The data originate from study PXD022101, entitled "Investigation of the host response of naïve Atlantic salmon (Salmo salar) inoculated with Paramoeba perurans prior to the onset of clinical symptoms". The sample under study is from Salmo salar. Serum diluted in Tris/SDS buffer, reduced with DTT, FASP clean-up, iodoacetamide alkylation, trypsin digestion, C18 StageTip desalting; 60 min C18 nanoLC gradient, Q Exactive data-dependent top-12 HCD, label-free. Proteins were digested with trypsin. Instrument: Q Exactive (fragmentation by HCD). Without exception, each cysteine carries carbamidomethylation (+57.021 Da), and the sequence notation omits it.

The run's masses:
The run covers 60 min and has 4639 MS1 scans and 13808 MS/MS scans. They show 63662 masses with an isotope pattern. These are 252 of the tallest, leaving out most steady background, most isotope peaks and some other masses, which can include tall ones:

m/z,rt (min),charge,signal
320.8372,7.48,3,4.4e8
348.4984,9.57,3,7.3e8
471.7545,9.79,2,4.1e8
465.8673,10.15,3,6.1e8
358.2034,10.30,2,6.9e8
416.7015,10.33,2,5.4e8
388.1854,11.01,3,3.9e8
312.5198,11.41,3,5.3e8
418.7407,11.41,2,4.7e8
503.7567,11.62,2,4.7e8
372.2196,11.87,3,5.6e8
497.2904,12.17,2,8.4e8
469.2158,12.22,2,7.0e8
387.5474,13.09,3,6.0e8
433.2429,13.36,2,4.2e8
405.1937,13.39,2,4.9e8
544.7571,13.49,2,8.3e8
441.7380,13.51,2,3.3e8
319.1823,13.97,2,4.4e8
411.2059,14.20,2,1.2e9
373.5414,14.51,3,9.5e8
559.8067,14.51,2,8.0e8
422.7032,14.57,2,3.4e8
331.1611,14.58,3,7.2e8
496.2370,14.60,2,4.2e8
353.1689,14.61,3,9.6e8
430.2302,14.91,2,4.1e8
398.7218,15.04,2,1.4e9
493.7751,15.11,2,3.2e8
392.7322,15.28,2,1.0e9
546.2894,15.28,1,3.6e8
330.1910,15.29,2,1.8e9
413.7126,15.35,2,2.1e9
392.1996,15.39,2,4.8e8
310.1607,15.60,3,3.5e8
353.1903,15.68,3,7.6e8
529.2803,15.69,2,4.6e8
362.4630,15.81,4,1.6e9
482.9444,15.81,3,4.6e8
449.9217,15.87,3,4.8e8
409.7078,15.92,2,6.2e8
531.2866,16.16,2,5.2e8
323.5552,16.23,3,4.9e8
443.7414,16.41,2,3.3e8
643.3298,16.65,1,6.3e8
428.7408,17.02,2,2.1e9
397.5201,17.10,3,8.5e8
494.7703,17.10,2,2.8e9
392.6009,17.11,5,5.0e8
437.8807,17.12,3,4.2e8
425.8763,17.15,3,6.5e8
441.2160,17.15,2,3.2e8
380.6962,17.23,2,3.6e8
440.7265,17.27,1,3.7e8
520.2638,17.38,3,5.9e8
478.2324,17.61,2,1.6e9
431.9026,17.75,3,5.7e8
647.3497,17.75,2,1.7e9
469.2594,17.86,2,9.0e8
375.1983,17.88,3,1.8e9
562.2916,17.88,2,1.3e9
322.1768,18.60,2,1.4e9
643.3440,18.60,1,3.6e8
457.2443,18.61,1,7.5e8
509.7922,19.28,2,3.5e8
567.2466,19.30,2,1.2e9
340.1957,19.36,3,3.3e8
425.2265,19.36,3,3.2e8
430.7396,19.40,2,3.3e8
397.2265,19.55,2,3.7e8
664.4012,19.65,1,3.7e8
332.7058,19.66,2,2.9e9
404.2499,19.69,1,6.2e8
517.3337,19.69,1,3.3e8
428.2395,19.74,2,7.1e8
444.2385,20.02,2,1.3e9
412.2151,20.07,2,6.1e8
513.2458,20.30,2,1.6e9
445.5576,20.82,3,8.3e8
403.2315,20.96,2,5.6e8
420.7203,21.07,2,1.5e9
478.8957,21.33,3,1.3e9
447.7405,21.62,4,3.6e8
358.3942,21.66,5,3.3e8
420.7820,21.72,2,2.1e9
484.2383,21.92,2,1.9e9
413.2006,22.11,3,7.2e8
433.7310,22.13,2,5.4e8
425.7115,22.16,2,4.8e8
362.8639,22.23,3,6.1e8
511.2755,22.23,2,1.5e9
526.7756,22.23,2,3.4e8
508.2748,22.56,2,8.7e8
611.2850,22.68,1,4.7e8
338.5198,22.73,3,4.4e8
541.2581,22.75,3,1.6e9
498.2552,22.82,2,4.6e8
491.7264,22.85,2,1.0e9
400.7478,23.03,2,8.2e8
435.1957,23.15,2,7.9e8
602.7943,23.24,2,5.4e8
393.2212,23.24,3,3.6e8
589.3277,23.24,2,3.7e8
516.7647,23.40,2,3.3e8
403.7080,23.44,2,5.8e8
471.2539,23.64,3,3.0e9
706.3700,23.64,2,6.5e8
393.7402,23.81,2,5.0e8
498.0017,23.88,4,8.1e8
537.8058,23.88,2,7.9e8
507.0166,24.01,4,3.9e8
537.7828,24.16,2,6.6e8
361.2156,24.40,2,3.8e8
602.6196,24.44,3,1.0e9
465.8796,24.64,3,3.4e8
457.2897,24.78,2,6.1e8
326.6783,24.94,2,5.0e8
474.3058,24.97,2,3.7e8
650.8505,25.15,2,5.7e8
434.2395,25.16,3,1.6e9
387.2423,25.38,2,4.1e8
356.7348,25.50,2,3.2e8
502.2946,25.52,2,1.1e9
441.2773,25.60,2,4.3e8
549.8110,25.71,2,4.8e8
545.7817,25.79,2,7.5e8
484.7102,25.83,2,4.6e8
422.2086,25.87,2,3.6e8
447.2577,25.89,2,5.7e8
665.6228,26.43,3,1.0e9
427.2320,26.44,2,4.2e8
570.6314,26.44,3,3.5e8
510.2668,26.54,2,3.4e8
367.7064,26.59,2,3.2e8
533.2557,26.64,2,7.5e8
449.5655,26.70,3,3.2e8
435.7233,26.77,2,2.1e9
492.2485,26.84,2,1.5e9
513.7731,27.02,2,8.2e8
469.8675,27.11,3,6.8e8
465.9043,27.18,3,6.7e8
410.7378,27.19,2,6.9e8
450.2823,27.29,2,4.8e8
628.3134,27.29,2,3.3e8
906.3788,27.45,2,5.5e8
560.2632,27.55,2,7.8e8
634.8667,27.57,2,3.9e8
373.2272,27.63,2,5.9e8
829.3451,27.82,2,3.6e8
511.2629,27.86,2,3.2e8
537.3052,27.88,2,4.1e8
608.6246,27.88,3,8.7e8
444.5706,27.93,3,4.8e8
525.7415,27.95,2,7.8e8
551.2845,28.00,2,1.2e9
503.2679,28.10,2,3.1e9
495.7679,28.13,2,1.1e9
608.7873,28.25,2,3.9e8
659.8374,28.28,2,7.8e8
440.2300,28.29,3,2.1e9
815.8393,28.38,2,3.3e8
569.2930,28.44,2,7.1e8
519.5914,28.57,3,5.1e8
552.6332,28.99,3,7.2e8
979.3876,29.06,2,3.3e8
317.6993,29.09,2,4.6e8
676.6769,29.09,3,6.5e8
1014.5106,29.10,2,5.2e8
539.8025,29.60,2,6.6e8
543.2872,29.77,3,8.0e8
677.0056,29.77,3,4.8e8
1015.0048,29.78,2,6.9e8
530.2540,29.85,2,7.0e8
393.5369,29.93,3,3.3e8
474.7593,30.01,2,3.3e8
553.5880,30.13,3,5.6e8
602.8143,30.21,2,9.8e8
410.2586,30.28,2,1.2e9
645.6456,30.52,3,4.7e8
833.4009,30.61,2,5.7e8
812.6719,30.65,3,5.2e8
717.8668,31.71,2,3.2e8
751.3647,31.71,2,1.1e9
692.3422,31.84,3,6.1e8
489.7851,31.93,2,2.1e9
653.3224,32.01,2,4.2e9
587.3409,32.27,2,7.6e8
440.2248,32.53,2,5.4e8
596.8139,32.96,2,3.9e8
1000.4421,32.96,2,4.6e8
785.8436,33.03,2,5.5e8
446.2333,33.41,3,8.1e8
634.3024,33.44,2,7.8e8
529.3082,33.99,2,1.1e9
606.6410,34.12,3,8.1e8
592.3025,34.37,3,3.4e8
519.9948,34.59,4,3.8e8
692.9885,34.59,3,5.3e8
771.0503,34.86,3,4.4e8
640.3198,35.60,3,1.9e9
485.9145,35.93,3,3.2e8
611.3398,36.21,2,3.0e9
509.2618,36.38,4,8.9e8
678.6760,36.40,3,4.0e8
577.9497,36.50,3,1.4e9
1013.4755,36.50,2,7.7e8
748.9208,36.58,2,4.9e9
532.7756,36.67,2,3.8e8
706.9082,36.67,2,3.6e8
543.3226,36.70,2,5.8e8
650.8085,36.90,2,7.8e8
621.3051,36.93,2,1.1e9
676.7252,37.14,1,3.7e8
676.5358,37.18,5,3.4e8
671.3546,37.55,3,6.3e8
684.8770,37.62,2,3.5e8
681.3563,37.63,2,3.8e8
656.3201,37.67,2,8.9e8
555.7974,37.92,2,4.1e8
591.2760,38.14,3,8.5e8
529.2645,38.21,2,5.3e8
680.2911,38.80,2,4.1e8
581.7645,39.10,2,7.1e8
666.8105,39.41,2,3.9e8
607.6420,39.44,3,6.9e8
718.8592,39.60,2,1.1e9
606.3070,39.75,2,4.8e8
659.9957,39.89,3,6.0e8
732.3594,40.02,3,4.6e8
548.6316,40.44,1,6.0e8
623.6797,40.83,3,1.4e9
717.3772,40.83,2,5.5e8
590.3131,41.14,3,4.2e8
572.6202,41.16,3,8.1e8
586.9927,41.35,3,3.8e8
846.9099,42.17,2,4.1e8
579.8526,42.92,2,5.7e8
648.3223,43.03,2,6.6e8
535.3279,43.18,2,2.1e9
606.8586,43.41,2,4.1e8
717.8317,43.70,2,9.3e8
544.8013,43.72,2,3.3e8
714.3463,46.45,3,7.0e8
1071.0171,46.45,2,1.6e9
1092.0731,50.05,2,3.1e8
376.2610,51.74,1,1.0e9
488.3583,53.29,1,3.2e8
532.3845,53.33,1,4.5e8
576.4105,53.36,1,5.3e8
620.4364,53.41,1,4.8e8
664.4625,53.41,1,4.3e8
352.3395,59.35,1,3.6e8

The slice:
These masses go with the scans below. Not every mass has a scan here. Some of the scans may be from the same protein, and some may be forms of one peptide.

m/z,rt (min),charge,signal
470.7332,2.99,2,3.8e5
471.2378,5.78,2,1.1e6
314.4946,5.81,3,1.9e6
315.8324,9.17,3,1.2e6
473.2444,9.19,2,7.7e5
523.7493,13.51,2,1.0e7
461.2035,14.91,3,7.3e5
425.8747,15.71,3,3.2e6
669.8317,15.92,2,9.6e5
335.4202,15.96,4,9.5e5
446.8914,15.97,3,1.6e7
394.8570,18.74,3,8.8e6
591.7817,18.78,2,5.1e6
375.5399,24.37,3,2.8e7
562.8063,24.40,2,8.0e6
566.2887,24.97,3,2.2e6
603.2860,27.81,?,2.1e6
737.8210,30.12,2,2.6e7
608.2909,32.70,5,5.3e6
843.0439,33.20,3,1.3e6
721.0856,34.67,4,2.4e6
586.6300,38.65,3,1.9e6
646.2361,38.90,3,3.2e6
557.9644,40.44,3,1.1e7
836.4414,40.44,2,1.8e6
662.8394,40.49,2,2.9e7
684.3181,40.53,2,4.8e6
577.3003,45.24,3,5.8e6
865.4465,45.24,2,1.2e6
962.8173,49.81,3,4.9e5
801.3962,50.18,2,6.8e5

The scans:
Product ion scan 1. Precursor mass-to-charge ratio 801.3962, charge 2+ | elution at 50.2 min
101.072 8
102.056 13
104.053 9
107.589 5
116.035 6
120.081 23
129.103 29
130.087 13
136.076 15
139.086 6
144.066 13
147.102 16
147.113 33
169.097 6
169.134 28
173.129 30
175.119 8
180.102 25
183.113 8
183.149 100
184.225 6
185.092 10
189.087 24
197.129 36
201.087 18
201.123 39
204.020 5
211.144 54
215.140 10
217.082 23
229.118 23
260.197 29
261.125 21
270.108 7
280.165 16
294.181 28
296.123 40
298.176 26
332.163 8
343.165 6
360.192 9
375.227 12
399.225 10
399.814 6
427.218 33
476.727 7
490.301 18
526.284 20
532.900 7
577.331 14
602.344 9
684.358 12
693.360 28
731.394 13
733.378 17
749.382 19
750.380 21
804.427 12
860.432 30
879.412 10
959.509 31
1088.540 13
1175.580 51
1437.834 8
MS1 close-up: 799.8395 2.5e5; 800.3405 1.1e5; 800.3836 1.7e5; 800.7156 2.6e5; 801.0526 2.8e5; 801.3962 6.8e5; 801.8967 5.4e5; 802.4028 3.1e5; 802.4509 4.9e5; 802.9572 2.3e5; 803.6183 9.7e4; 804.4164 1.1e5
Candidate: DTPLSEVEENLDLK (prob. 99%)
From: Antithrombin-III (antithrombin, Q9PTA8)
Interpreted peaks:
mz,ion
1175.580,y(10)
296.123,b(3)-H2O
427.218,b(4)
147.113,y(1)
959.509,y(8)
860.432,y(7)
129.103,y(1)-H2O
260.197,y(2)
693.360,y(12)++
298.176,internal-PLS
189.087,a(2)
217.082,b(2)
526.284,internal-PLSEV
280.165,internal-PLS-H2O
102.056,imm(E)
1088.540,y(9)
731.394,y(6)
130.087,y(1)-NH3
684.358,y(12)-H2O++
375.227,y(3)
399.225,a(4)

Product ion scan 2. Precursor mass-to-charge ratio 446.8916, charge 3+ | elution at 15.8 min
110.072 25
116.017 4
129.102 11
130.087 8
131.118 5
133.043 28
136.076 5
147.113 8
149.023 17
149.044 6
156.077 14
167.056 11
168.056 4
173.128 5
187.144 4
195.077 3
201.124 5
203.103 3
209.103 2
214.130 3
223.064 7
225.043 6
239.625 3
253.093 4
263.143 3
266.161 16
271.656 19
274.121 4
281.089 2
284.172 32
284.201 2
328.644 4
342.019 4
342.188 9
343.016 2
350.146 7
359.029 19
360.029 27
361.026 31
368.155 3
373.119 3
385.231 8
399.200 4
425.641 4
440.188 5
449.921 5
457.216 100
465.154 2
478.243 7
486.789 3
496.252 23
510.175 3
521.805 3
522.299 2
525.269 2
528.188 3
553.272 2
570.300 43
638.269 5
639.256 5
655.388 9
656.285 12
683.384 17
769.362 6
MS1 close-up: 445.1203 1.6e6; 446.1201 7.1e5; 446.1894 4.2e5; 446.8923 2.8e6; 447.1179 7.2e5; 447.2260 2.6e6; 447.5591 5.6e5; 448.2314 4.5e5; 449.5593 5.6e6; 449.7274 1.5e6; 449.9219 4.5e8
Candidate: RGQDILCPDHK (prob. 99%)
From: Uncharacterized protein isoform X1 (LOC106605344, A0A1S3RWS0)
Interpreted peaks:
mz,ion
457.216,b(4)
570.300,b(5)
284.172,y(2)
133.043,imm(C(cam))
110.072,imm(H)
496.252,y(4)
683.384,b(6)
266.161,y(2)-H2O
656.285,y(5)
129.102,y(1)-H2O
342.188,b(3)
655.388,a(6)
130.087,y(1)-NH3
147.113,y(1)
478.243,y(4)-H2O
350.146,internal-PDH
769.362,y(6)
440.188,b(4)-NH3
638.269,y(5)-H2O
639.256,y(5)-NH3
253.093,internal-DH
399.200,y(3)
274.121,internal-LC
328.644,y(5)++
214.130,b(2)
510.175,internal-CPDH
373.119,internal-CPD
239.625,y(4)-H2O++
553.272,b(5)-NH3

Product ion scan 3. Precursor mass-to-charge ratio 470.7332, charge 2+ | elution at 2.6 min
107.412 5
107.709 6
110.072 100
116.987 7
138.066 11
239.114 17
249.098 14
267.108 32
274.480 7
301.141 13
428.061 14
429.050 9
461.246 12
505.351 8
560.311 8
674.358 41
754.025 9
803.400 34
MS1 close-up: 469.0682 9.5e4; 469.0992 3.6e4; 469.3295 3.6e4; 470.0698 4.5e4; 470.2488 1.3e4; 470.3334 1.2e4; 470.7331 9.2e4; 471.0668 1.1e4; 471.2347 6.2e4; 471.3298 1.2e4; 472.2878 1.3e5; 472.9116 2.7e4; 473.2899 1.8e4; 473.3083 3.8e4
Candidate: HENVATGGR (prob. 99%)
From: Uncharacterized protein isoform X1 (LOC106605344, A0A1S3RWS0)
Interpreted peaks:
mz,ion
110.072,imm(H)
674.358,y(7)
803.400,y(8)
267.108,b(2)
239.114,a(2)
249.098,b(2)-H2O
461.246,y(5)
560.311,y(6)

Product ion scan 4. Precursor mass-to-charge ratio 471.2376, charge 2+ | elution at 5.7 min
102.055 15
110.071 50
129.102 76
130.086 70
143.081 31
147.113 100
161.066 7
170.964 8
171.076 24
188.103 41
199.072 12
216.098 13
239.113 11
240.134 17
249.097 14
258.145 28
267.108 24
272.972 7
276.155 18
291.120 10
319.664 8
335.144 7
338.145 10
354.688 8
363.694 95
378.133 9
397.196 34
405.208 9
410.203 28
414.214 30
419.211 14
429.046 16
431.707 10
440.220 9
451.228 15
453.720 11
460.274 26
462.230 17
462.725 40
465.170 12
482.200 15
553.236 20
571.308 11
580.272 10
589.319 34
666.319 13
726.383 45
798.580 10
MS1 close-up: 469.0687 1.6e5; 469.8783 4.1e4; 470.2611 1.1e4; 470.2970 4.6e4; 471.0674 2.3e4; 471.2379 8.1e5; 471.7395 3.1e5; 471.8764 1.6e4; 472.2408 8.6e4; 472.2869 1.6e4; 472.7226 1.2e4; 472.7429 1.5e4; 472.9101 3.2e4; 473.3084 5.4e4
Candidate: NTHEALEK (prob. 99%)
From: C type lectin receptor B isoform X1 (LOC100136447, A0ABM3ERE1)
Interpreted peaks:
mz,ion
147.113,y(1)
363.694,y(6)++
129.102,y(1)-H2O
130.086,y(1)-NH3
110.071,imm(H)
726.383,y(6)
188.103,a(2)
462.725,precursor-NH3++
589.319,y(5)
414.214,y(7)++
258.145,y(2)-H2O
460.274,y(4)
267.108,internal-HE
553.236,b(5)
276.155,y(2)
462.230,precursor-H2O++
482.200,b(4)
102.055,imm(E)
451.228,internal-HEAL
249.097,internal-HE-H2O
666.319,b(6)
216.098,b(2)
199.072,b(2)-NH3
465.170,b(4)-NH3
239.113,internal-TH
571.308,y(5)-H2O
338.145,internal-HEA
405.208,y(7)-H2O++
354.688,y(6)-H2O++
335.144,b(3)-H2O

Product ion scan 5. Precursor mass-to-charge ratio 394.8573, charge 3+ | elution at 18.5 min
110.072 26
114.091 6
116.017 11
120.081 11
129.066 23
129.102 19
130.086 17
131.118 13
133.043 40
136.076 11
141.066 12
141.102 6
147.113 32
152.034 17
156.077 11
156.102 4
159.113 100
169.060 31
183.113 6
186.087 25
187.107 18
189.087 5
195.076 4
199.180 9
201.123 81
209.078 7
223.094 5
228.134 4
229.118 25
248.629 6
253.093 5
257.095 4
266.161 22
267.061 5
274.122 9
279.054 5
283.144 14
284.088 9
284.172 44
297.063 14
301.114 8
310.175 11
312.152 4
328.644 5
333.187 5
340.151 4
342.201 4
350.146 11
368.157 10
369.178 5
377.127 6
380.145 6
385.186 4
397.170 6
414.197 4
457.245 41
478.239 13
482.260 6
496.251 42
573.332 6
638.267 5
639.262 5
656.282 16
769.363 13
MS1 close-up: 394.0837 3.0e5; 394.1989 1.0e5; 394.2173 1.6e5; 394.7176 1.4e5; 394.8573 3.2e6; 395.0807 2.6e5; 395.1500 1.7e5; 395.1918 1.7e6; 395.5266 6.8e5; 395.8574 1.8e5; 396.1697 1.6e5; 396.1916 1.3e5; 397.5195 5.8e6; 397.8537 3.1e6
Compared with scan 2, this peptide measures about 156.10 Da lighter. Shared peaks include that scan's y(1), y(2), y(4), y(5), y(5)++ and y(6). Shifted by that mass: scan 2's b(3) to 186.087 (b(2) here), b(4) to 301.114 (b(3) here), b(5) to 414.197 (b(4) here).
Candidate: GQDILCPDHK (prob. 99%)
From: Uncharacterized protein isoform X1 (LOC106605344, A0A1S3RWS0)
Interpreted peaks:
mz,ion
284.172,y(2)
496.251,y(4)
133.043,imm(C(cam))
147.113,y(1)
169.060,b(2)-NH3
110.072,imm(H)
186.087,b(2)
266.161,y(2)-H2O
129.102,y(1)-H2O
130.086,y(1)-NH3
656.282,y(5)
769.363,y(6)
478.239,y(4)-H2O
350.146,internal-PDH
284.088,b(3)-NH3
301.114,b(3)
248.629,y(4)++
397.170,b(4)-NH3
328.644,y(5)++
638.267,y(5)-H2O
639.262,y(5)-NH3
385.186,y(6)++
414.197,b(4)
342.201,internal-DIL

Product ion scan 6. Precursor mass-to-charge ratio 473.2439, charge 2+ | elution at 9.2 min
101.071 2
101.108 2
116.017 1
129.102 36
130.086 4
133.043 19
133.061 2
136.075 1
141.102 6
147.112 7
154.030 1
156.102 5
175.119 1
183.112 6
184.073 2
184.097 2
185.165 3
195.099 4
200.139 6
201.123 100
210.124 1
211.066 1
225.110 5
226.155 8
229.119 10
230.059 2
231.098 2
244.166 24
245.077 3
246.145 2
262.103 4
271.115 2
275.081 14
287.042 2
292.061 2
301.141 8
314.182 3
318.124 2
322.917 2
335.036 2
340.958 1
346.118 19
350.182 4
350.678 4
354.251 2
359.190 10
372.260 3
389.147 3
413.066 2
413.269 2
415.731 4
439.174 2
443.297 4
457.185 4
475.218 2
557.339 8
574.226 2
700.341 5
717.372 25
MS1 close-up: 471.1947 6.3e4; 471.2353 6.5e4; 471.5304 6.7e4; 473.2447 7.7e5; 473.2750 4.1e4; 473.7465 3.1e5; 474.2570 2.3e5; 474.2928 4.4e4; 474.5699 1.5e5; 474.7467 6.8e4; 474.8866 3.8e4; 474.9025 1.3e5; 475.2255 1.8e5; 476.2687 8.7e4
Candidate: DICNAKPK (prob. 99%)
From: Antithrombin-III (antithrombin, Q9PTA8)
Interpreted peaks:
mz,ion
201.123,a(2)
129.102,y(1)-H2O
717.372,y(6)
244.166,y(2)
346.118,internal-CNA
133.043,imm(C(cam))
275.081,internal-CN
359.190,y(6)++
229.119,b(2)
557.339,y(5)
226.155,y(2)-H2O
147.112,y(1)
200.139,internal-AK
700.341,y(6)-NH3
443.297,y(4)
130.086,y(1)-NH3
415.731,y(7)++
350.678,y(6)-NH3++
372.260,y(3)
389.147,b(3)
314.182,internal-NAK
101.108,imm(K)
574.226,b(5)
354.251,y(3)-H2O

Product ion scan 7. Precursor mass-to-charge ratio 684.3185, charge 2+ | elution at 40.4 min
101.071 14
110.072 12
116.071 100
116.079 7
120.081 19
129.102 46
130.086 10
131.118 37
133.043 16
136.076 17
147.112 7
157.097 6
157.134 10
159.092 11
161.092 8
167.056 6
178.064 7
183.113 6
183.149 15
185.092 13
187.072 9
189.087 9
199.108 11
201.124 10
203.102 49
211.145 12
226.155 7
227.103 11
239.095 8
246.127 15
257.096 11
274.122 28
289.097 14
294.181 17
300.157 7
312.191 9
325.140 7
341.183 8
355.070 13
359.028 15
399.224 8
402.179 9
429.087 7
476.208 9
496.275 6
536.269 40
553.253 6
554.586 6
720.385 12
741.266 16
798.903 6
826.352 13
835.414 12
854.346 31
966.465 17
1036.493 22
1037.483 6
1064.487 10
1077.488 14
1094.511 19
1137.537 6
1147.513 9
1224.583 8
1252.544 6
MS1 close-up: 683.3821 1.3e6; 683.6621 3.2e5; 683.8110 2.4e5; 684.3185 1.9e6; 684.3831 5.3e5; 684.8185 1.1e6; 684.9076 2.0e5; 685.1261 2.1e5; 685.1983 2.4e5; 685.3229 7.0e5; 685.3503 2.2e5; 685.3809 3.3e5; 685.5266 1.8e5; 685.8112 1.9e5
Candidate: ICQMDAIPITSP with a sodium ion in place of a proton (+21.982 Da); the site is not settled (prob. 90%)
From: C type lectin receptor B isoform X1 (LOC100136447, A0ABM3ERE1)
Interpreted peaks:
mz,ion
116.071,y(1)
203.102,y(2)
854.346,b(7)
274.122,b(2)
1036.493,a(9)
1094.511,y(10)
966.465,y(9)
294.181,internal-PIT-H2O
133.043,imm(C(cam))
741.266,b(6)
246.127,a(2)
1077.488,y(10)-NH3
101.071,imm(Q)
185.092,y(2)-H2O
826.352,a(7)
835.414,y(8)
1064.487,b(9)
312.191,internal-PIT
402.179,b(3)
1147.513,b(10)-H2O
399.224,y(4)-H2O
496.275,y(5)-H2O
1252.544,b(11)

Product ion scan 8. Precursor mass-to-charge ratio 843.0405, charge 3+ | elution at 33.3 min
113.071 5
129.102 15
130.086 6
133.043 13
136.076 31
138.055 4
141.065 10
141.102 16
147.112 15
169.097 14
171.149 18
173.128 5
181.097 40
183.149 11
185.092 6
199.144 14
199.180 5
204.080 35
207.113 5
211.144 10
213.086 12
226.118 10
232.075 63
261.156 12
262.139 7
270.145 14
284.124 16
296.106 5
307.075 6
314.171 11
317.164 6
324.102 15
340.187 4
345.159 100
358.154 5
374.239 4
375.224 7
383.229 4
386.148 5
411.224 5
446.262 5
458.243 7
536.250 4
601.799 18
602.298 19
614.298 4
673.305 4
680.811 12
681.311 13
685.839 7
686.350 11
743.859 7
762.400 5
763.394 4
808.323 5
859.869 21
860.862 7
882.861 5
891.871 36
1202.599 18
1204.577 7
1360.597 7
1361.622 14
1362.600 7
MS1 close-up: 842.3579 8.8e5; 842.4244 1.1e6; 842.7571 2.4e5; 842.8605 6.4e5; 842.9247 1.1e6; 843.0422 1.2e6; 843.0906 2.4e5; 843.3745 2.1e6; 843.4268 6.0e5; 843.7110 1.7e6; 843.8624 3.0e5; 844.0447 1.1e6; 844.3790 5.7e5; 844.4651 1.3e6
Candidate: CALISSIPAGCSTTFQCHGM(ox)QGK (prob. 90%)
From: Uncharacterized protein isoform X1 (LOC106605344, A0A1S3RWS0)
Interpreted peaks:
mz,ion
345.159,b(3)
232.075,b(2)
891.871,y(16)++
204.080,a(2)
859.869,y(16)-CH4SO++
147.112,y(1)
129.102,y(1)-H2O
133.043,a(1)
226.118,internal-PAG
458.243,b(4)
130.086,y(1)-NH3
317.164,a(3)
386.148,internal-PAGC
882.861,y(16)-H2O++
536.250,y(5)
673.305,y(6)
614.298,b(6)-H2O
Probable co-eluting peptide: VVDPAPDDLTSQALDK, 2+, precursor 842.42. Ions: b(2) 199.144, y(2) 262.139, b(3) 314.171, y(3) 375.224, b(4) 411.224, y(4) 446.262, y(7) 762.400

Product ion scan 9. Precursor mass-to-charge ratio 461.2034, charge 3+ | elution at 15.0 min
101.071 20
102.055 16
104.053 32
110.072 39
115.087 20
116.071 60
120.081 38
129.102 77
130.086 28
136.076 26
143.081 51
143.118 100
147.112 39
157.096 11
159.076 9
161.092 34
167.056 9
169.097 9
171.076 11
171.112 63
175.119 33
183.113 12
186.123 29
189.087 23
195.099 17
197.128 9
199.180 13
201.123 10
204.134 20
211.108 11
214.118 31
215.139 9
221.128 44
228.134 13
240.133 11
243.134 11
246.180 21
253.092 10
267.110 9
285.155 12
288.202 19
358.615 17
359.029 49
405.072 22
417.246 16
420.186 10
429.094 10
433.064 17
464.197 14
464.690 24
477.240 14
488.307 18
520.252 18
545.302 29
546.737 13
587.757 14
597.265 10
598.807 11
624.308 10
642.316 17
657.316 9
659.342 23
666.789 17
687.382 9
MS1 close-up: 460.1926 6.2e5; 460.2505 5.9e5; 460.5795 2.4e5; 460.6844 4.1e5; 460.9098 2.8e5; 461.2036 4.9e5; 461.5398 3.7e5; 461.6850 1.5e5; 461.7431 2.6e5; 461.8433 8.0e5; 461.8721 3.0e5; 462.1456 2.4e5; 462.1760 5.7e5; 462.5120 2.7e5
Candidate: STTFQCHGMQGK (prob. 99%)
From: Uncharacterized protein isoform X1 (LOC106605344, A0A1S3RWS0)
Interpreted peaks:
mz,ion
129.102,y(1)-H2O
110.072,imm(H)
147.112,y(1)
120.081,imm(F)
161.092,a(2)
104.053,imm(M)
186.123,y(2)-H2O
130.086,y(1)-NH3
464.690,y(8)-NH3++
189.087,b(2)
101.071,imm(Q)
204.134,y(2)
520.252,y(5)
546.737,y(9)++
171.076,b(2)-H2O
597.265,y(10)++
657.316,y(6)

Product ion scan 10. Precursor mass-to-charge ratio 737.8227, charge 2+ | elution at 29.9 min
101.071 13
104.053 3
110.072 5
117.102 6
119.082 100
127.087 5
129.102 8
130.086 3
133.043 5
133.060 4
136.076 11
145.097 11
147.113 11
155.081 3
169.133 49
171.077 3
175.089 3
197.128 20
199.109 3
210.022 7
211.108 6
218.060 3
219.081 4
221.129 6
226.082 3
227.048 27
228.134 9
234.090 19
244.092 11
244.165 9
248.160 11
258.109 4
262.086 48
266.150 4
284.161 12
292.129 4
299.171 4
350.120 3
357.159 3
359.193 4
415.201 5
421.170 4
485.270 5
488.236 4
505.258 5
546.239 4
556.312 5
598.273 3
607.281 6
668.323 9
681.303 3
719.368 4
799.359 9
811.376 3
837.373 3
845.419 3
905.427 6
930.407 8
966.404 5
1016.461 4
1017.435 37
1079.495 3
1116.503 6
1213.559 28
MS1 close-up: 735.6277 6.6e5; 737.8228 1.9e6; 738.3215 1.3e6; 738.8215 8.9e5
Candidate: TCPVSMMYQETK (prob. 99%)
From: Antithrombin-III (antithrombin, Q9PTA8)
Interpreted peaks:
mz,ion
262.086,b(2)
1017.435,y(8)
1213.559,y(10)
234.090,a(2)
101.071,imm(Q)
284.161,internal-PVS
136.076,imm(Y)
248.160,y(2)
147.113,y(1)
668.323,y(5)
799.359,y(6)
129.102,y(1)-H2O
930.407,y(7)
607.281,y(10)++
1116.503,y(9)
505.258,y(4)
415.201,internal-PVSM
133.043,imm(C(cam))
266.150,internal-PVS-H2O
488.236,y(4)-NH3
421.170,internal-YQE
359.193,y(3)-H2O
546.239,internal-PVSMM
350.120,internal-SMM
357.159,internal-CPV
104.053,imm(M)
130.086,y(1)-NH3
598.273,y(10)-H2O++

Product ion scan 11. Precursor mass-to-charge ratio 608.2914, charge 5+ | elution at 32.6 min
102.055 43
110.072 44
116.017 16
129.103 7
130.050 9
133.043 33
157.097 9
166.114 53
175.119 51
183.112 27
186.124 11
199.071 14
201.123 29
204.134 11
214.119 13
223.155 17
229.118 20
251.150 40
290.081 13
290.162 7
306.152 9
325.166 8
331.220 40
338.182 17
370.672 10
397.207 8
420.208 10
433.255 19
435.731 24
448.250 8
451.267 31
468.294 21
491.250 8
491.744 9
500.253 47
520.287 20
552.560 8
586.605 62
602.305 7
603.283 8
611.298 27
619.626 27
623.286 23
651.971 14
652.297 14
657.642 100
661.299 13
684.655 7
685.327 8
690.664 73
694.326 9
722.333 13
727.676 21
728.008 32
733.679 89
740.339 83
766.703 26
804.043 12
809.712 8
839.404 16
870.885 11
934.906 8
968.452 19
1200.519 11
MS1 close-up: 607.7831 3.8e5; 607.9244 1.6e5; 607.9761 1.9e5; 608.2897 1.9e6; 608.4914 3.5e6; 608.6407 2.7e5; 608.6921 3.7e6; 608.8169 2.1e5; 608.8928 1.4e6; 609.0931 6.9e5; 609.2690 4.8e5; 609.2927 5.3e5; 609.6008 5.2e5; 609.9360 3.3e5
Candidate: HLSLCEVEVNVGSRPDMDEHLSSDRR (prob. 99%)
From: Uncharacterized protein isoform X1 (LOC106605344, A0A1S3RWS0)
Interpreted peaks:
mz,ion
657.642,y(17)+++
733.679,y(19)+++
740.339,b(6)
690.664,y(18)+++
586.605,y(15)+++
166.114,y(2)++
175.119,y(1)
500.253,y(8)++
110.072,imm(H)
102.055,imm(E)
331.220,y(2)
251.150,b(2)
133.043,imm(C(cam))
451.267,b(4)
201.123,internal-LS
611.298,b(5)
619.626,y(16)+++
183.112,internal-LS-H2O
766.703,y(20)+++
435.731,y(7)++
623.286,y(10)++
229.118,internal-EV
433.255,b(4)-H2O
968.452,b(8)
223.155,a(2)
338.182,b(3)
839.404,b(7)
722.333,b(6)-H2O
290.081,internal-CE
214.119,internal-VN
186.124,internal-VN-CO
870.885,y(15)-NH3++
420.208,b(7)++
370.672,b(6)++
306.152,b(5)++
491.744,y(8)-NH3++
157.097,internal-VG
809.712,y(21)+++
603.283,y(5)-NH3
491.250,y(8)-H2O++
129.103,internal-VG-CO
602.305,y(5)-H2O

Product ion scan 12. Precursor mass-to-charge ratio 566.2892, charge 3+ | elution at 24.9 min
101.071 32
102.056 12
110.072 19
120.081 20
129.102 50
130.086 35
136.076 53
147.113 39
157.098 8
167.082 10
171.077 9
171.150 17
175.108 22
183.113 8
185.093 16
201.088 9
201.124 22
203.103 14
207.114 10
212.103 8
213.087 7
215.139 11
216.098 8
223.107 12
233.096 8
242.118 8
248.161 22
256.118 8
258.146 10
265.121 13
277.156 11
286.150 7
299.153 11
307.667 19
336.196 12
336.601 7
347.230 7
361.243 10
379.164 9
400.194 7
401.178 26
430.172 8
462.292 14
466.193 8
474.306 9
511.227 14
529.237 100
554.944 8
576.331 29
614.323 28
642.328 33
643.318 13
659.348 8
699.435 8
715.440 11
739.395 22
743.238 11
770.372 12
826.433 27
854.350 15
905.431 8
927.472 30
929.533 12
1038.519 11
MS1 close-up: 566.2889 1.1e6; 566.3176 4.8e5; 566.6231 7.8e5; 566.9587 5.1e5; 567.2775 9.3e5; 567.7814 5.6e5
Candidate: ERDQLQTSYNTLTK (prob. 70%); else ERDQLQTSYNTITK (prob. 25%)
I/L variants: identical fragment masses.
From: C-type lectin domain family 4 member M isoform X1 (LOC123741583, A0ABM3EGV6)
Interpreted peaks (best match):
mz,ion
529.237,b(4)
136.076,imm(Y)
129.102,y(1)-H2O
147.113,y(1)
130.086,y(1)-NH3
642.328,b(5)
101.071,imm(Q)
927.472,y(8)
576.331,y(5)
614.323,a(5)
826.433,y(7)
401.178,b(3)
739.395,y(6)
248.161,y(2)
511.227,b(4)-H2O
462.292,y(4)
265.121,b(4)++
102.056,a(1)
770.372,b(6)
1038.519,y(9)-NH3
215.139,internal-TL
361.243,y(3)
216.098,internal-NT
256.118,b(4)-H2O++
466.193,internal-TSYN
400.194,internal-RDQ
286.150,b(2)

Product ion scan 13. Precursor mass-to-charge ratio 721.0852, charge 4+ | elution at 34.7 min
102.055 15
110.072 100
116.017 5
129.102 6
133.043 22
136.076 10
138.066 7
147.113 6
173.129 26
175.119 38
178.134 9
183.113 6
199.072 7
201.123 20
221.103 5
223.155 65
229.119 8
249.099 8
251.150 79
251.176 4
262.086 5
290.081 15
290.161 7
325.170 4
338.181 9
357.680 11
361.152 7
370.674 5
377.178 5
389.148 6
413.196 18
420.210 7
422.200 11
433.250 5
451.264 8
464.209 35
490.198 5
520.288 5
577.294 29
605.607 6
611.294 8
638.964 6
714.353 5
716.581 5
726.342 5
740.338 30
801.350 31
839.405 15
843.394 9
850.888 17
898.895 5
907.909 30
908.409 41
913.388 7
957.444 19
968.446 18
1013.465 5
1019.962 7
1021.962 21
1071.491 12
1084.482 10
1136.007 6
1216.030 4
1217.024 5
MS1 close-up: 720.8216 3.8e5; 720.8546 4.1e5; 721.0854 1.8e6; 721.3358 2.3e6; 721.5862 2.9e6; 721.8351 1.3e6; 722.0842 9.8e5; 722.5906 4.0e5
Relative to scan 11, the neutral mass is about 156.11 Da lighter. Recurring here: scan 11's b(4), b(5), b(6), b(6)++, b(7), b(7)++, b(8) and y(1). Moved by the same mass, divided by the ion's charge: that scan's y(7)++ to 357.680 (y(6)++ here), y(8)++ to 422.200 (y(7)++ here), y(17)+++ to 605.607 (y(16)+++ here).
Candidate: HLSLCEVEVNVGSRPDMDEHLSSDR (prob. 99%)
From: Uncharacterized protein isoform X1 (LOC106605344, A0A1S3RWS0)
Interpreted peaks:
mz,ion
110.072,imm(H)
251.150,b(2)
223.155,a(2)
908.409,y(16)++ isotope
175.119,y(1)
464.209,y(4)
801.350,y(14)++
907.909,y(16)++
740.338,b(6)
577.294,y(5)
173.129,internal-LS-CO
133.043,imm(C(cam))
1021.962,y(18)++
201.123,internal-LS
957.444,y(17)++
413.196,y(7)-H2O++
968.446,b(8)
850.888,y(15)++
290.081,internal-CE
839.405,b(7)
102.055,imm(E)
1071.491,y(19)++
357.680,y(6)++
422.200,y(7)++
1084.482,b(19)++
338.181,b(3)
843.394,y(7)
611.294,b(5)
229.119,internal-EV
451.264,b(4)
420.210,b(7)++
361.152,internal-SLC
1019.962,b(18)++
605.607,y(16)+++
389.148,internal-CEV
183.113,internal-LS-H2O
1136.007,y(20)++
716.581,precursor-H2O++++
370.674,b(6)++
377.178,y(3)
433.250,b(4)-H2O
714.353,y(6)
898.895,y(16)-H2O++
262.086,internal-CE-CO
490.198,internal-SLCE
1216.030,y(21)++

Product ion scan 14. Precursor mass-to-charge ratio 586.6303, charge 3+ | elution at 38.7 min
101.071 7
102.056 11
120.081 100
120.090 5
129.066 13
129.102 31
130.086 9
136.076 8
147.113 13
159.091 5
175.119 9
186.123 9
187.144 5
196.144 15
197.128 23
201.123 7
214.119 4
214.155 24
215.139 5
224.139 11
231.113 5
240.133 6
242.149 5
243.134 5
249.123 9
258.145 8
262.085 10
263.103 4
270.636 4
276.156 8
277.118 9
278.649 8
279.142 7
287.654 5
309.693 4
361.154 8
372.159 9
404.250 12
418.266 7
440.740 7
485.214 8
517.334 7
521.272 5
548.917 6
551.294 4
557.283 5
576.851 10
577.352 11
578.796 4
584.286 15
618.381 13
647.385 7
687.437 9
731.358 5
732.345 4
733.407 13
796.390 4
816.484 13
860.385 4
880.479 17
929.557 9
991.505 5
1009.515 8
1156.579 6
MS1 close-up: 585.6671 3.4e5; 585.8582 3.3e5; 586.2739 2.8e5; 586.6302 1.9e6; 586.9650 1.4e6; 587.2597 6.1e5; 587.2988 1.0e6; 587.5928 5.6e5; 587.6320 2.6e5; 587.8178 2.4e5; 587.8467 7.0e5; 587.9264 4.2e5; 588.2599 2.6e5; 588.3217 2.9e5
Candidate: QIM(ox)NVFEFDTIKEK (prob. 99%)
From: Antithrombin-III (antithrombin, Q9PTA8)
Interpreted peaks:
mz,ion
120.081,imm(F)
129.102,y(1)-H2O
214.155,a(2)
197.128,internal-TI-H2O
880.479,y(7)
584.286,b(5)-H2O
147.113,y(1)
733.407,y(6)
618.381,y(5)
404.250,y(3)
102.056,imm(E)
224.139,b(2)-H2O
262.085,internal-M(ox)N
372.159,b(3)-NH3
130.086,y(1)-NH3
277.118,internal-FE
249.123,internal-FE-CO
186.123,internal-NV-CO
485.214,b(4)-H2O
1009.515,y(8)
276.156,y(2)
258.145,y(2)-H2O
361.154,internal-M(ox)NV
517.334,y(4)
101.071,a(1)
440.740,y(7)++
1156.579,y(9)
187.144,internal-TI-CO
242.149,b(2)
215.139,internal-TI
731.358,b(6)-H2O
991.505,y(8)-H2O
263.103,internal-FD
214.119,internal-NV
578.796,y(9)++
732.345,b(6)-NH3
309.693,y(5)++
860.385,b(7)-H2O

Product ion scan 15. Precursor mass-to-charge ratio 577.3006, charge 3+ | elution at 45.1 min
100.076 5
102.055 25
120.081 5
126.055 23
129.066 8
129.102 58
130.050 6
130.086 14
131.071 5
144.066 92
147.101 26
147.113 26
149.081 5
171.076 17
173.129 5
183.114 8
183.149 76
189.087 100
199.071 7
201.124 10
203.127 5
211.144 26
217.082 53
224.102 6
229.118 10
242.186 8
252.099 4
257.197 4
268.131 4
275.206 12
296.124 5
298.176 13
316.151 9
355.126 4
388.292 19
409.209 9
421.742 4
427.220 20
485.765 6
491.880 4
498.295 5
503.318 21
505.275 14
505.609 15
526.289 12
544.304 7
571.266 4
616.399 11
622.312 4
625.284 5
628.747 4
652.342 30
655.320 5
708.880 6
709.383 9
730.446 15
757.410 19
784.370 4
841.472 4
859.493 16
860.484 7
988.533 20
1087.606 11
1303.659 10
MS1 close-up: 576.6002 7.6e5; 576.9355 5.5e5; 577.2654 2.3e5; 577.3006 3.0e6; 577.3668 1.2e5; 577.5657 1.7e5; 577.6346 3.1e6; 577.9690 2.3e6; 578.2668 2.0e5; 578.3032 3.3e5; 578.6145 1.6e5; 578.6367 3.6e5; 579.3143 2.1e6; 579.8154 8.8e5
Relative to scan 1, the neutral mass is about 128.10 Da heavier. Recurring here: that scan's b(2), b(4) and y(1). Moved by the same mass: that scan's y(2) to 388.292 (y(3) here), y(3) to 503.318 (y(4) here), y(6) to 859.493 (y(7) here), y(7) to 988.533 (y(8) here), y(8) to 1087.606 (y(9) here).
Candidate: DTPLSEVEENLDLKK (prob. 99%)
From: Antithrombin-III (antithrombin, Q9PTA8)
Interpreted peaks:
mz,ion
189.087,a(2)
183.149,internal-PL-CO
129.102,y(1)-H2O
217.082,b(2)
652.342,y(11)++
147.113,y(1)
211.144,internal-PL
102.055,imm(E)
503.318,y(4)
427.220,b(4)
988.533,y(8)
757.410,y(13)++
388.292,y(3)
859.493,y(7)
505.609,y(13)+++ isotope
730.446,y(6)
505.275,y(13)+++
130.086,y(1)-NH3
298.176,internal-PLS
526.289,internal-PLSEV
275.206,y(2)
1087.606,y(9)
616.399,y(5)
201.124,internal-LS
229.118,internal-EV
409.209,b(4)-H2O
709.383,y(12)++ isotope
316.151,internal-SEV
242.186,internal-LK
183.114,internal-LS-H2O
544.304,y(9)++
199.071,b(2)-H2O
708.880,y(12)++
485.765,y(8)-H2O++
173.129,internal-LS-CO
296.124,b(3)-H2O
625.284,b(6)-H2O
841.472,y(7)-H2O
257.197,y(2)-H2O

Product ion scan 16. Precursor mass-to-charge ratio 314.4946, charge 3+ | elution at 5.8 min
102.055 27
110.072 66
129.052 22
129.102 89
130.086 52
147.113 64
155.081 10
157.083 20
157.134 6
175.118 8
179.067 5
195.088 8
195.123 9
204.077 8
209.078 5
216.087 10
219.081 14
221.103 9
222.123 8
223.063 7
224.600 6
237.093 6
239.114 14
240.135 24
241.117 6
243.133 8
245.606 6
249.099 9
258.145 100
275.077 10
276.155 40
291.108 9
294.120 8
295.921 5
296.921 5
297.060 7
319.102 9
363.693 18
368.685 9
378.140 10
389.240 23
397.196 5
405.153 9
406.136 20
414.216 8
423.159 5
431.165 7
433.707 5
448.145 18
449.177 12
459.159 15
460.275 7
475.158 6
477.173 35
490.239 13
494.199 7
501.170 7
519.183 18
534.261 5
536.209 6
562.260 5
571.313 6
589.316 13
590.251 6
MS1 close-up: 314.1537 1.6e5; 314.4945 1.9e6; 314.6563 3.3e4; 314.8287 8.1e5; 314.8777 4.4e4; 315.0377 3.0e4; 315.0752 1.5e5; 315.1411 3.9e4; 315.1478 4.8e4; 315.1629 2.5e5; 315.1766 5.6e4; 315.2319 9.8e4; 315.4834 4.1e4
Same neutral mass as scan 4, at another charge and at about the same time. Shared peaks include that scan's y(1), y(2), y(4), y(5), y(6)++ and y(7)++.
Candidate: NTHEALEK (prob. 99%)
From: C type lectin receptor B isoform X1 (LOC100136447, A0ABM3ERE1)
Interpreted peaks:
mz,ion
258.145,y(2)-H2O
129.102,y(1)-H2O
110.072,imm(H)
147.113,y(1)
130.086,y(1)-NH3
276.155,y(2)
102.055,imm(E)
389.240,y(3)
363.693,y(6)++
239.114,internal-TH
589.316,y(5)
195.123,y(3)++
221.103,internal-TH-H2O
243.133,internal-LE
414.216,y(7)++
460.275,y(4)
536.209,b(5)-NH3
571.313,y(5)-H2O

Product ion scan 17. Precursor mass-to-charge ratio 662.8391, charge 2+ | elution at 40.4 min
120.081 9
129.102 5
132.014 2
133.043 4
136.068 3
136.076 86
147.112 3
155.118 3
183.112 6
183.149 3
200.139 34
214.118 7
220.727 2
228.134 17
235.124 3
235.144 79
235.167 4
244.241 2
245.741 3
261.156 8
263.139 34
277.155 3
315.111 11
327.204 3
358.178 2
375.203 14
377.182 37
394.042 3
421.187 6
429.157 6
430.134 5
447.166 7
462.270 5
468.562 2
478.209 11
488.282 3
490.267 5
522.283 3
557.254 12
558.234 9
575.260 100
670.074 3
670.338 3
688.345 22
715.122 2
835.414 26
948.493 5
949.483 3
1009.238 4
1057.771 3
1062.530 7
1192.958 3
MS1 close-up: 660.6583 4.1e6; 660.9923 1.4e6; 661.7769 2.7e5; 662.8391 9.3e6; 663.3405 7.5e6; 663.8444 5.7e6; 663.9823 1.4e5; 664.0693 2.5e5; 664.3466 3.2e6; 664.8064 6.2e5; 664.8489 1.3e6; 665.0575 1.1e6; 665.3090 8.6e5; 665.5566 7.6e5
Candidate: YVNIFLPGCNK (prob. 99%)
From: Uncharacterized protein isoform X1 (LOC106605344, A0A1S3RWS0)
Interpreted peaks:
mz,ion
575.260,y(5)
136.076,imm(Y)
235.144,a(2)
377.182,b(3)
200.139,internal-NI-CO
263.139,b(2)
835.414,y(7)
688.345,y(6)
228.134,internal-NI
375.203,internal-NIF
478.209,y(4)
315.111,internal-PGC
120.081,imm(F)
558.234,y(5)-NH3
261.156,y(2)
214.118,internal-VN
421.187,y(3)
429.157,internal-PGCN
948.493,y(8)
462.270,a(4)
129.102,y(1)-H2O
490.267,b(4)
133.043,imm(C(cam))
327.204,internal-VNI
147.112,y(1)

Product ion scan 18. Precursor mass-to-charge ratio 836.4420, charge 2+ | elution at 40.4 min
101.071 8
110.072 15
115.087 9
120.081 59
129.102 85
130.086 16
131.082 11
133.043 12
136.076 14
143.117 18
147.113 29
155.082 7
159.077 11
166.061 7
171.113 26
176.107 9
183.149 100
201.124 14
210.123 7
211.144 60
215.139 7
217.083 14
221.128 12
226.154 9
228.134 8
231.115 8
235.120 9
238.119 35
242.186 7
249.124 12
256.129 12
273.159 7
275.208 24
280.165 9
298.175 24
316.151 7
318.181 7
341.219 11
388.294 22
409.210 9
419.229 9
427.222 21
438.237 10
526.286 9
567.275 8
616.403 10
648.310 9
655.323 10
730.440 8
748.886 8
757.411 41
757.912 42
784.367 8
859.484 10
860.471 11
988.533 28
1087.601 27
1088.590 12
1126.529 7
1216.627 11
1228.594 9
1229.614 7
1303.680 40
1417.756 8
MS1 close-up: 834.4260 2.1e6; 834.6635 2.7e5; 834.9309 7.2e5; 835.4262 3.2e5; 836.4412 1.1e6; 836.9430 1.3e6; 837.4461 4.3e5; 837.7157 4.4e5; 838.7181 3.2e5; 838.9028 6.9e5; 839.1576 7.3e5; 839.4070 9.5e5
Candidate: GTPLSEVEENLDLKK (prob. 99%)
From: a variant or close relative of Antithrombin-III (antithrombin, Q9PTA8)
Interpreted peaks:
mz,ion
129.102,y(1)-H2O
757.912,y(13)++ isotope
757.411,y(13)++
1303.680,y(11)
238.119,b(3)-H2O
147.113,y(1)
988.533,y(8)
1087.601,y(9)
298.175,internal-PLS
275.208,y(2)
388.294,y(3)
427.222,internal-PLSE
130.086,y(1)-NH3
256.129,b(3)
131.082,a(2)
159.077,b(2)
859.484,y(7)
616.403,y(5)
438.237,b(5)-H2O
526.286,internal-PLSEV
280.165,internal-PLS-H2O
228.134,a(3)
730.440,y(6)
567.275,b(6)-H2O
316.151,internal-SEV

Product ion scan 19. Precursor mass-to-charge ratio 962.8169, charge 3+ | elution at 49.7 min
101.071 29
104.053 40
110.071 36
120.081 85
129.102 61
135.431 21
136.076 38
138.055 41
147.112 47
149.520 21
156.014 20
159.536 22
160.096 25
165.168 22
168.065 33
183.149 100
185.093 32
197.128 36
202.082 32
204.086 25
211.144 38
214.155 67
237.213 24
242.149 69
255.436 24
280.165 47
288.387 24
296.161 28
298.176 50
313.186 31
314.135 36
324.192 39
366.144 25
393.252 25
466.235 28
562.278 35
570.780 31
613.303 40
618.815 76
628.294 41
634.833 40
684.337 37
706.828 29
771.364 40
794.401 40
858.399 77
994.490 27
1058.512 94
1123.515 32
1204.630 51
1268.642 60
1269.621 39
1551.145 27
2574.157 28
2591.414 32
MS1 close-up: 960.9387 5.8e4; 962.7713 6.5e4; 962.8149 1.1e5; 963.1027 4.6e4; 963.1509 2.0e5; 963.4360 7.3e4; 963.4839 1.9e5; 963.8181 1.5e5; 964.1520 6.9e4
Candidate: QLAQGKPSESNIFMSPISISSAFAM(ox)TK (prob. 90%)
From: Antithrombin-III (antithrombin, Q9PTA8)
Interpreted peaks:
mz,ion
183.149,internal-PI-CO
1058.512,y(10)
120.081,imm(F)
858.399,y(8)
618.815,b(12)-NH3++
242.149,b(2)
214.155,a(2)
129.102,y(1)-H2O
1268.642,y(12)
298.176,internal-SPI
280.165,internal-SPI-H2O
147.112,y(1)
628.294,internal-PSESNI
634.833,y(12)++
794.401,y(8)-CH4SO
613.303,y(5)
771.364,y(7)
104.053,imm(M)
211.144,internal-PI
684.337,y(6)
314.135,internal-PSE
562.278,b(11)-NH3++
185.093,internal-PS
202.082,internal-SN
570.780,b(11)++
313.186,b(3)
101.071,a(1)
466.235,y(4)
296.161,b(3)-NH3

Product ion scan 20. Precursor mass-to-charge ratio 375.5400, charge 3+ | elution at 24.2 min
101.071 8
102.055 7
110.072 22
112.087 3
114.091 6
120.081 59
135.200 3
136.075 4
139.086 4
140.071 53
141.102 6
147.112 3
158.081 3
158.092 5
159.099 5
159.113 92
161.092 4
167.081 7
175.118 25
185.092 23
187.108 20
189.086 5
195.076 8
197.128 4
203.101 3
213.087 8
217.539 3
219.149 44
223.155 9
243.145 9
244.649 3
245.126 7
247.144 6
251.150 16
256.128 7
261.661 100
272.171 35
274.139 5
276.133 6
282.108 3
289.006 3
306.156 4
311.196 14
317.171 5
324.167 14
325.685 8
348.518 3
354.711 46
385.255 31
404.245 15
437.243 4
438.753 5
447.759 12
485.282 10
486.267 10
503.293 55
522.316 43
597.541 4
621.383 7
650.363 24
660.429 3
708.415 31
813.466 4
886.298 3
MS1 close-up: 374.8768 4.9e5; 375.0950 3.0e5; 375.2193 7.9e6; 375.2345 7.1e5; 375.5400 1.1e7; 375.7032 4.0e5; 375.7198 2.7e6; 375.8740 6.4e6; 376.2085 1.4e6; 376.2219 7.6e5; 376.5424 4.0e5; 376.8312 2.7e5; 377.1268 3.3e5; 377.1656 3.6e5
Candidate: ETSVSVHLPR (prob. 99%)
From: Antithrombin-III (antithrombin, Q9PTA8)
Interpreted peaks:
mz,ion
261.661,y(4)++
159.113,internal-SV-CO
354.711,y(6)++
522.316,y(4)
272.171,y(2)
708.415,y(6)
385.255,y(3)
175.118,y(1)
110.072,imm(H)
187.108,internal-SV
251.150,internal-HL
404.245,y(7)++
324.167,internal-SVH
311.196,y(5)++
447.759,y(8)++
223.155,internal-HL-CO
213.087,b(2)-H2O
256.128,internal-SVS-H2O
621.383,y(5)
102.055,a(1)
274.139,internal-SVS
438.753,y(8)-H2O++
189.086,internal-TS
158.092,y(1)-NH3
306.156,internal-SVH-H2O
161.092,internal-TS-CO
203.101,a(2)
112.087,imm(R-NH3)

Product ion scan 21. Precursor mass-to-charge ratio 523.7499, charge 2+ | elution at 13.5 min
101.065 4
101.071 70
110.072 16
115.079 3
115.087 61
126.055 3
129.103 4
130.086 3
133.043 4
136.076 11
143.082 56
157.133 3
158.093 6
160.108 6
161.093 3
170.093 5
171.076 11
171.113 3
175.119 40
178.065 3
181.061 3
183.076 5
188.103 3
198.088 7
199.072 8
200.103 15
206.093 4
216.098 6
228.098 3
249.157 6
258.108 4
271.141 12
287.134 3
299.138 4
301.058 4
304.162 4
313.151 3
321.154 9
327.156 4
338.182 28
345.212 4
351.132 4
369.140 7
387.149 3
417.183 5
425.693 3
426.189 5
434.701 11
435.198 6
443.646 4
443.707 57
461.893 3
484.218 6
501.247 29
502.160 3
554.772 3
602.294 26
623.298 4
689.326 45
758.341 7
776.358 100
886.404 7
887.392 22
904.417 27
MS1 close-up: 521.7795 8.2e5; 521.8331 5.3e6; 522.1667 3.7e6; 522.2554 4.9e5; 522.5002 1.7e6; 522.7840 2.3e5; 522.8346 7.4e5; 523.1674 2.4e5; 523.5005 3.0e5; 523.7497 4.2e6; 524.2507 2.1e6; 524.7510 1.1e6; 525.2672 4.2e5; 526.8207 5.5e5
Candidate: AAQSSTYYR (prob. 99%)
From: Uncharacterized protein isoform X1 (LOC106605344, A0A1S3RWS0)
Interpreted peaks:
mz,ion
776.358,y(6)
101.071,imm(Q)
115.087,a(2)
443.707,y(7)-H2O++
143.082,b(2)
689.326,y(5)
175.119,y(1)
501.247,y(3)
338.182,y(2)
904.417,y(7)
602.294,y(4)
887.392,y(7)-NH3
200.103,internal-AQ
271.141,b(3)
136.076,imm(Y)
321.154,y(2)-NH3
886.404,y(7)-H2O
198.088,internal-QS-H2O
758.341,y(6)-H2O
216.098,internal-QS
158.093,y(1)-NH3
484.218,y(3)-NH3
287.134,internal-AQS
188.103,internal-QS-CO

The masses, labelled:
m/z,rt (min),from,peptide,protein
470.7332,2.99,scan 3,HENVATGGR,Uncharacterized protein isoform X1 (A0A1S3RWS0)
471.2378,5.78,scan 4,NTHEALEK,C type lectin receptor B isoform X1 (A0ABM3ERE1)
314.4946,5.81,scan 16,NTHEALEK,C type lectin receptor B isoform X1 (A0ABM3ERE1)
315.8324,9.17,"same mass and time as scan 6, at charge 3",DICNAKPK,antithrombin
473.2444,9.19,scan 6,DICNAKPK,antithrombin
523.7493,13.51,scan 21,AAQSSTYYR,Uncharacterized protein isoform X1 (A0A1S3RWS0)
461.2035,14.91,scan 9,STTFQCHGMQGK,Uncharacterized protein isoform X1 (A0A1S3RWS0)
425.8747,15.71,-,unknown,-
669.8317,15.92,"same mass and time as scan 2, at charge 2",RGQDILCPDHK,Uncharacterized protein isoform X1 (A0A1S3RWS0)
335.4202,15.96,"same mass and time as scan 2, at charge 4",RGQDILCPDHK,Uncharacterized protein isoform X1 (A0A1S3RWS0)
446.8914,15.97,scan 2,RGQDILCPDHK,Uncharacterized protein isoform X1 (A0A1S3RWS0)
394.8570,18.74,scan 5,GQDILCPDHK,Uncharacterized protein isoform X1 (A0A1S3RWS0)
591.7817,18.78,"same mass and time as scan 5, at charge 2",GQDILCPDHK,Uncharacterized protein isoform X1 (A0A1S3RWS0)
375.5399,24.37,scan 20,ETSVSVHLPR,antithrombin
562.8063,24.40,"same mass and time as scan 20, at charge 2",ETSVSVHLPR,antithrombin
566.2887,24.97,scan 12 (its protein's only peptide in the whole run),ERDQLQTSYNTLTK (I or L uncertain),C-type lectin domain family 4 member M isoform X1 (A0ABM3EGV6) (rests on one peptide)
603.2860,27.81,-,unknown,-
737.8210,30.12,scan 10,TCPVSMMYQETK,antithrombin
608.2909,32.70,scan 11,HLSLCEVEVNVGSRPDMDEHLSSDRR,Uncharacterized protein isoform X1 (A0A1S3RWS0)
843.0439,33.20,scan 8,CALISSIPAGCSTTFQCHGM(ox)QGK,Uncharacterized protein isoform X1 (A0A1S3RWS0)
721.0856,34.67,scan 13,HLSLCEVEVNVGSRPDMDEHLSSDR,Uncharacterized protein isoform X1 (A0A1S3RWS0)
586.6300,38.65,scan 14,QIM(ox)NVFEFDTIKEK,antithrombin
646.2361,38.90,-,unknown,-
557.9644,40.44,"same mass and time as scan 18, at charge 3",GTPLSEVEENLDLKK,a variant or close relative of antithrombin
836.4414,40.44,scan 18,GTPLSEVEENLDLKK,a variant or close relative of antithrombin
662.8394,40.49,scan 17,YVNIFLPGCNK,Uncharacterized protein isoform X1 (A0A1S3RWS0)
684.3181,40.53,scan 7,ICQMDAIPITSP with a sodium ion in place of a proton (+21.982 Da); the site is not settled,C type lectin receptor B isoform X1 (A0ABM3ERE1)
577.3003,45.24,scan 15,DTPLSEVEENLDLKK,antithrombin
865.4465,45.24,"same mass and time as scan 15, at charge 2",DTPLSEVEENLDLKK,antithrombin
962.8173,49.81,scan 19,QLAQGKPSESNIFMSPISISSAFAM(ox)TK,antithrombin
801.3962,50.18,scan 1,DTPLSEVEENLDLK,antithrombin

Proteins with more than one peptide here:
- Scans 1, 6, 10, 14, 15, 18, 19 and 20: 8 peptides of Antithrombin-III (antithrombin, Q9PTA8) or of its close relatives.
- Scans 2, 3, 5, 8, 9, 11, 13, 17 and 21: 9 peptides of Uncharacterized protein isoform X1 (LOC106605344, A0A1S3RWS0). These scans cover residues 32-40, 117-139, 303-339, 345-355 and 358-366 of its 530 residues.
- Scans 4, 7 and 16: 2 peptides of C type lectin receptor B isoform X1 (LOC100136447, A0ABM3ERE1). These scans cover residues 157-164 and 244-255 of its 255 residues.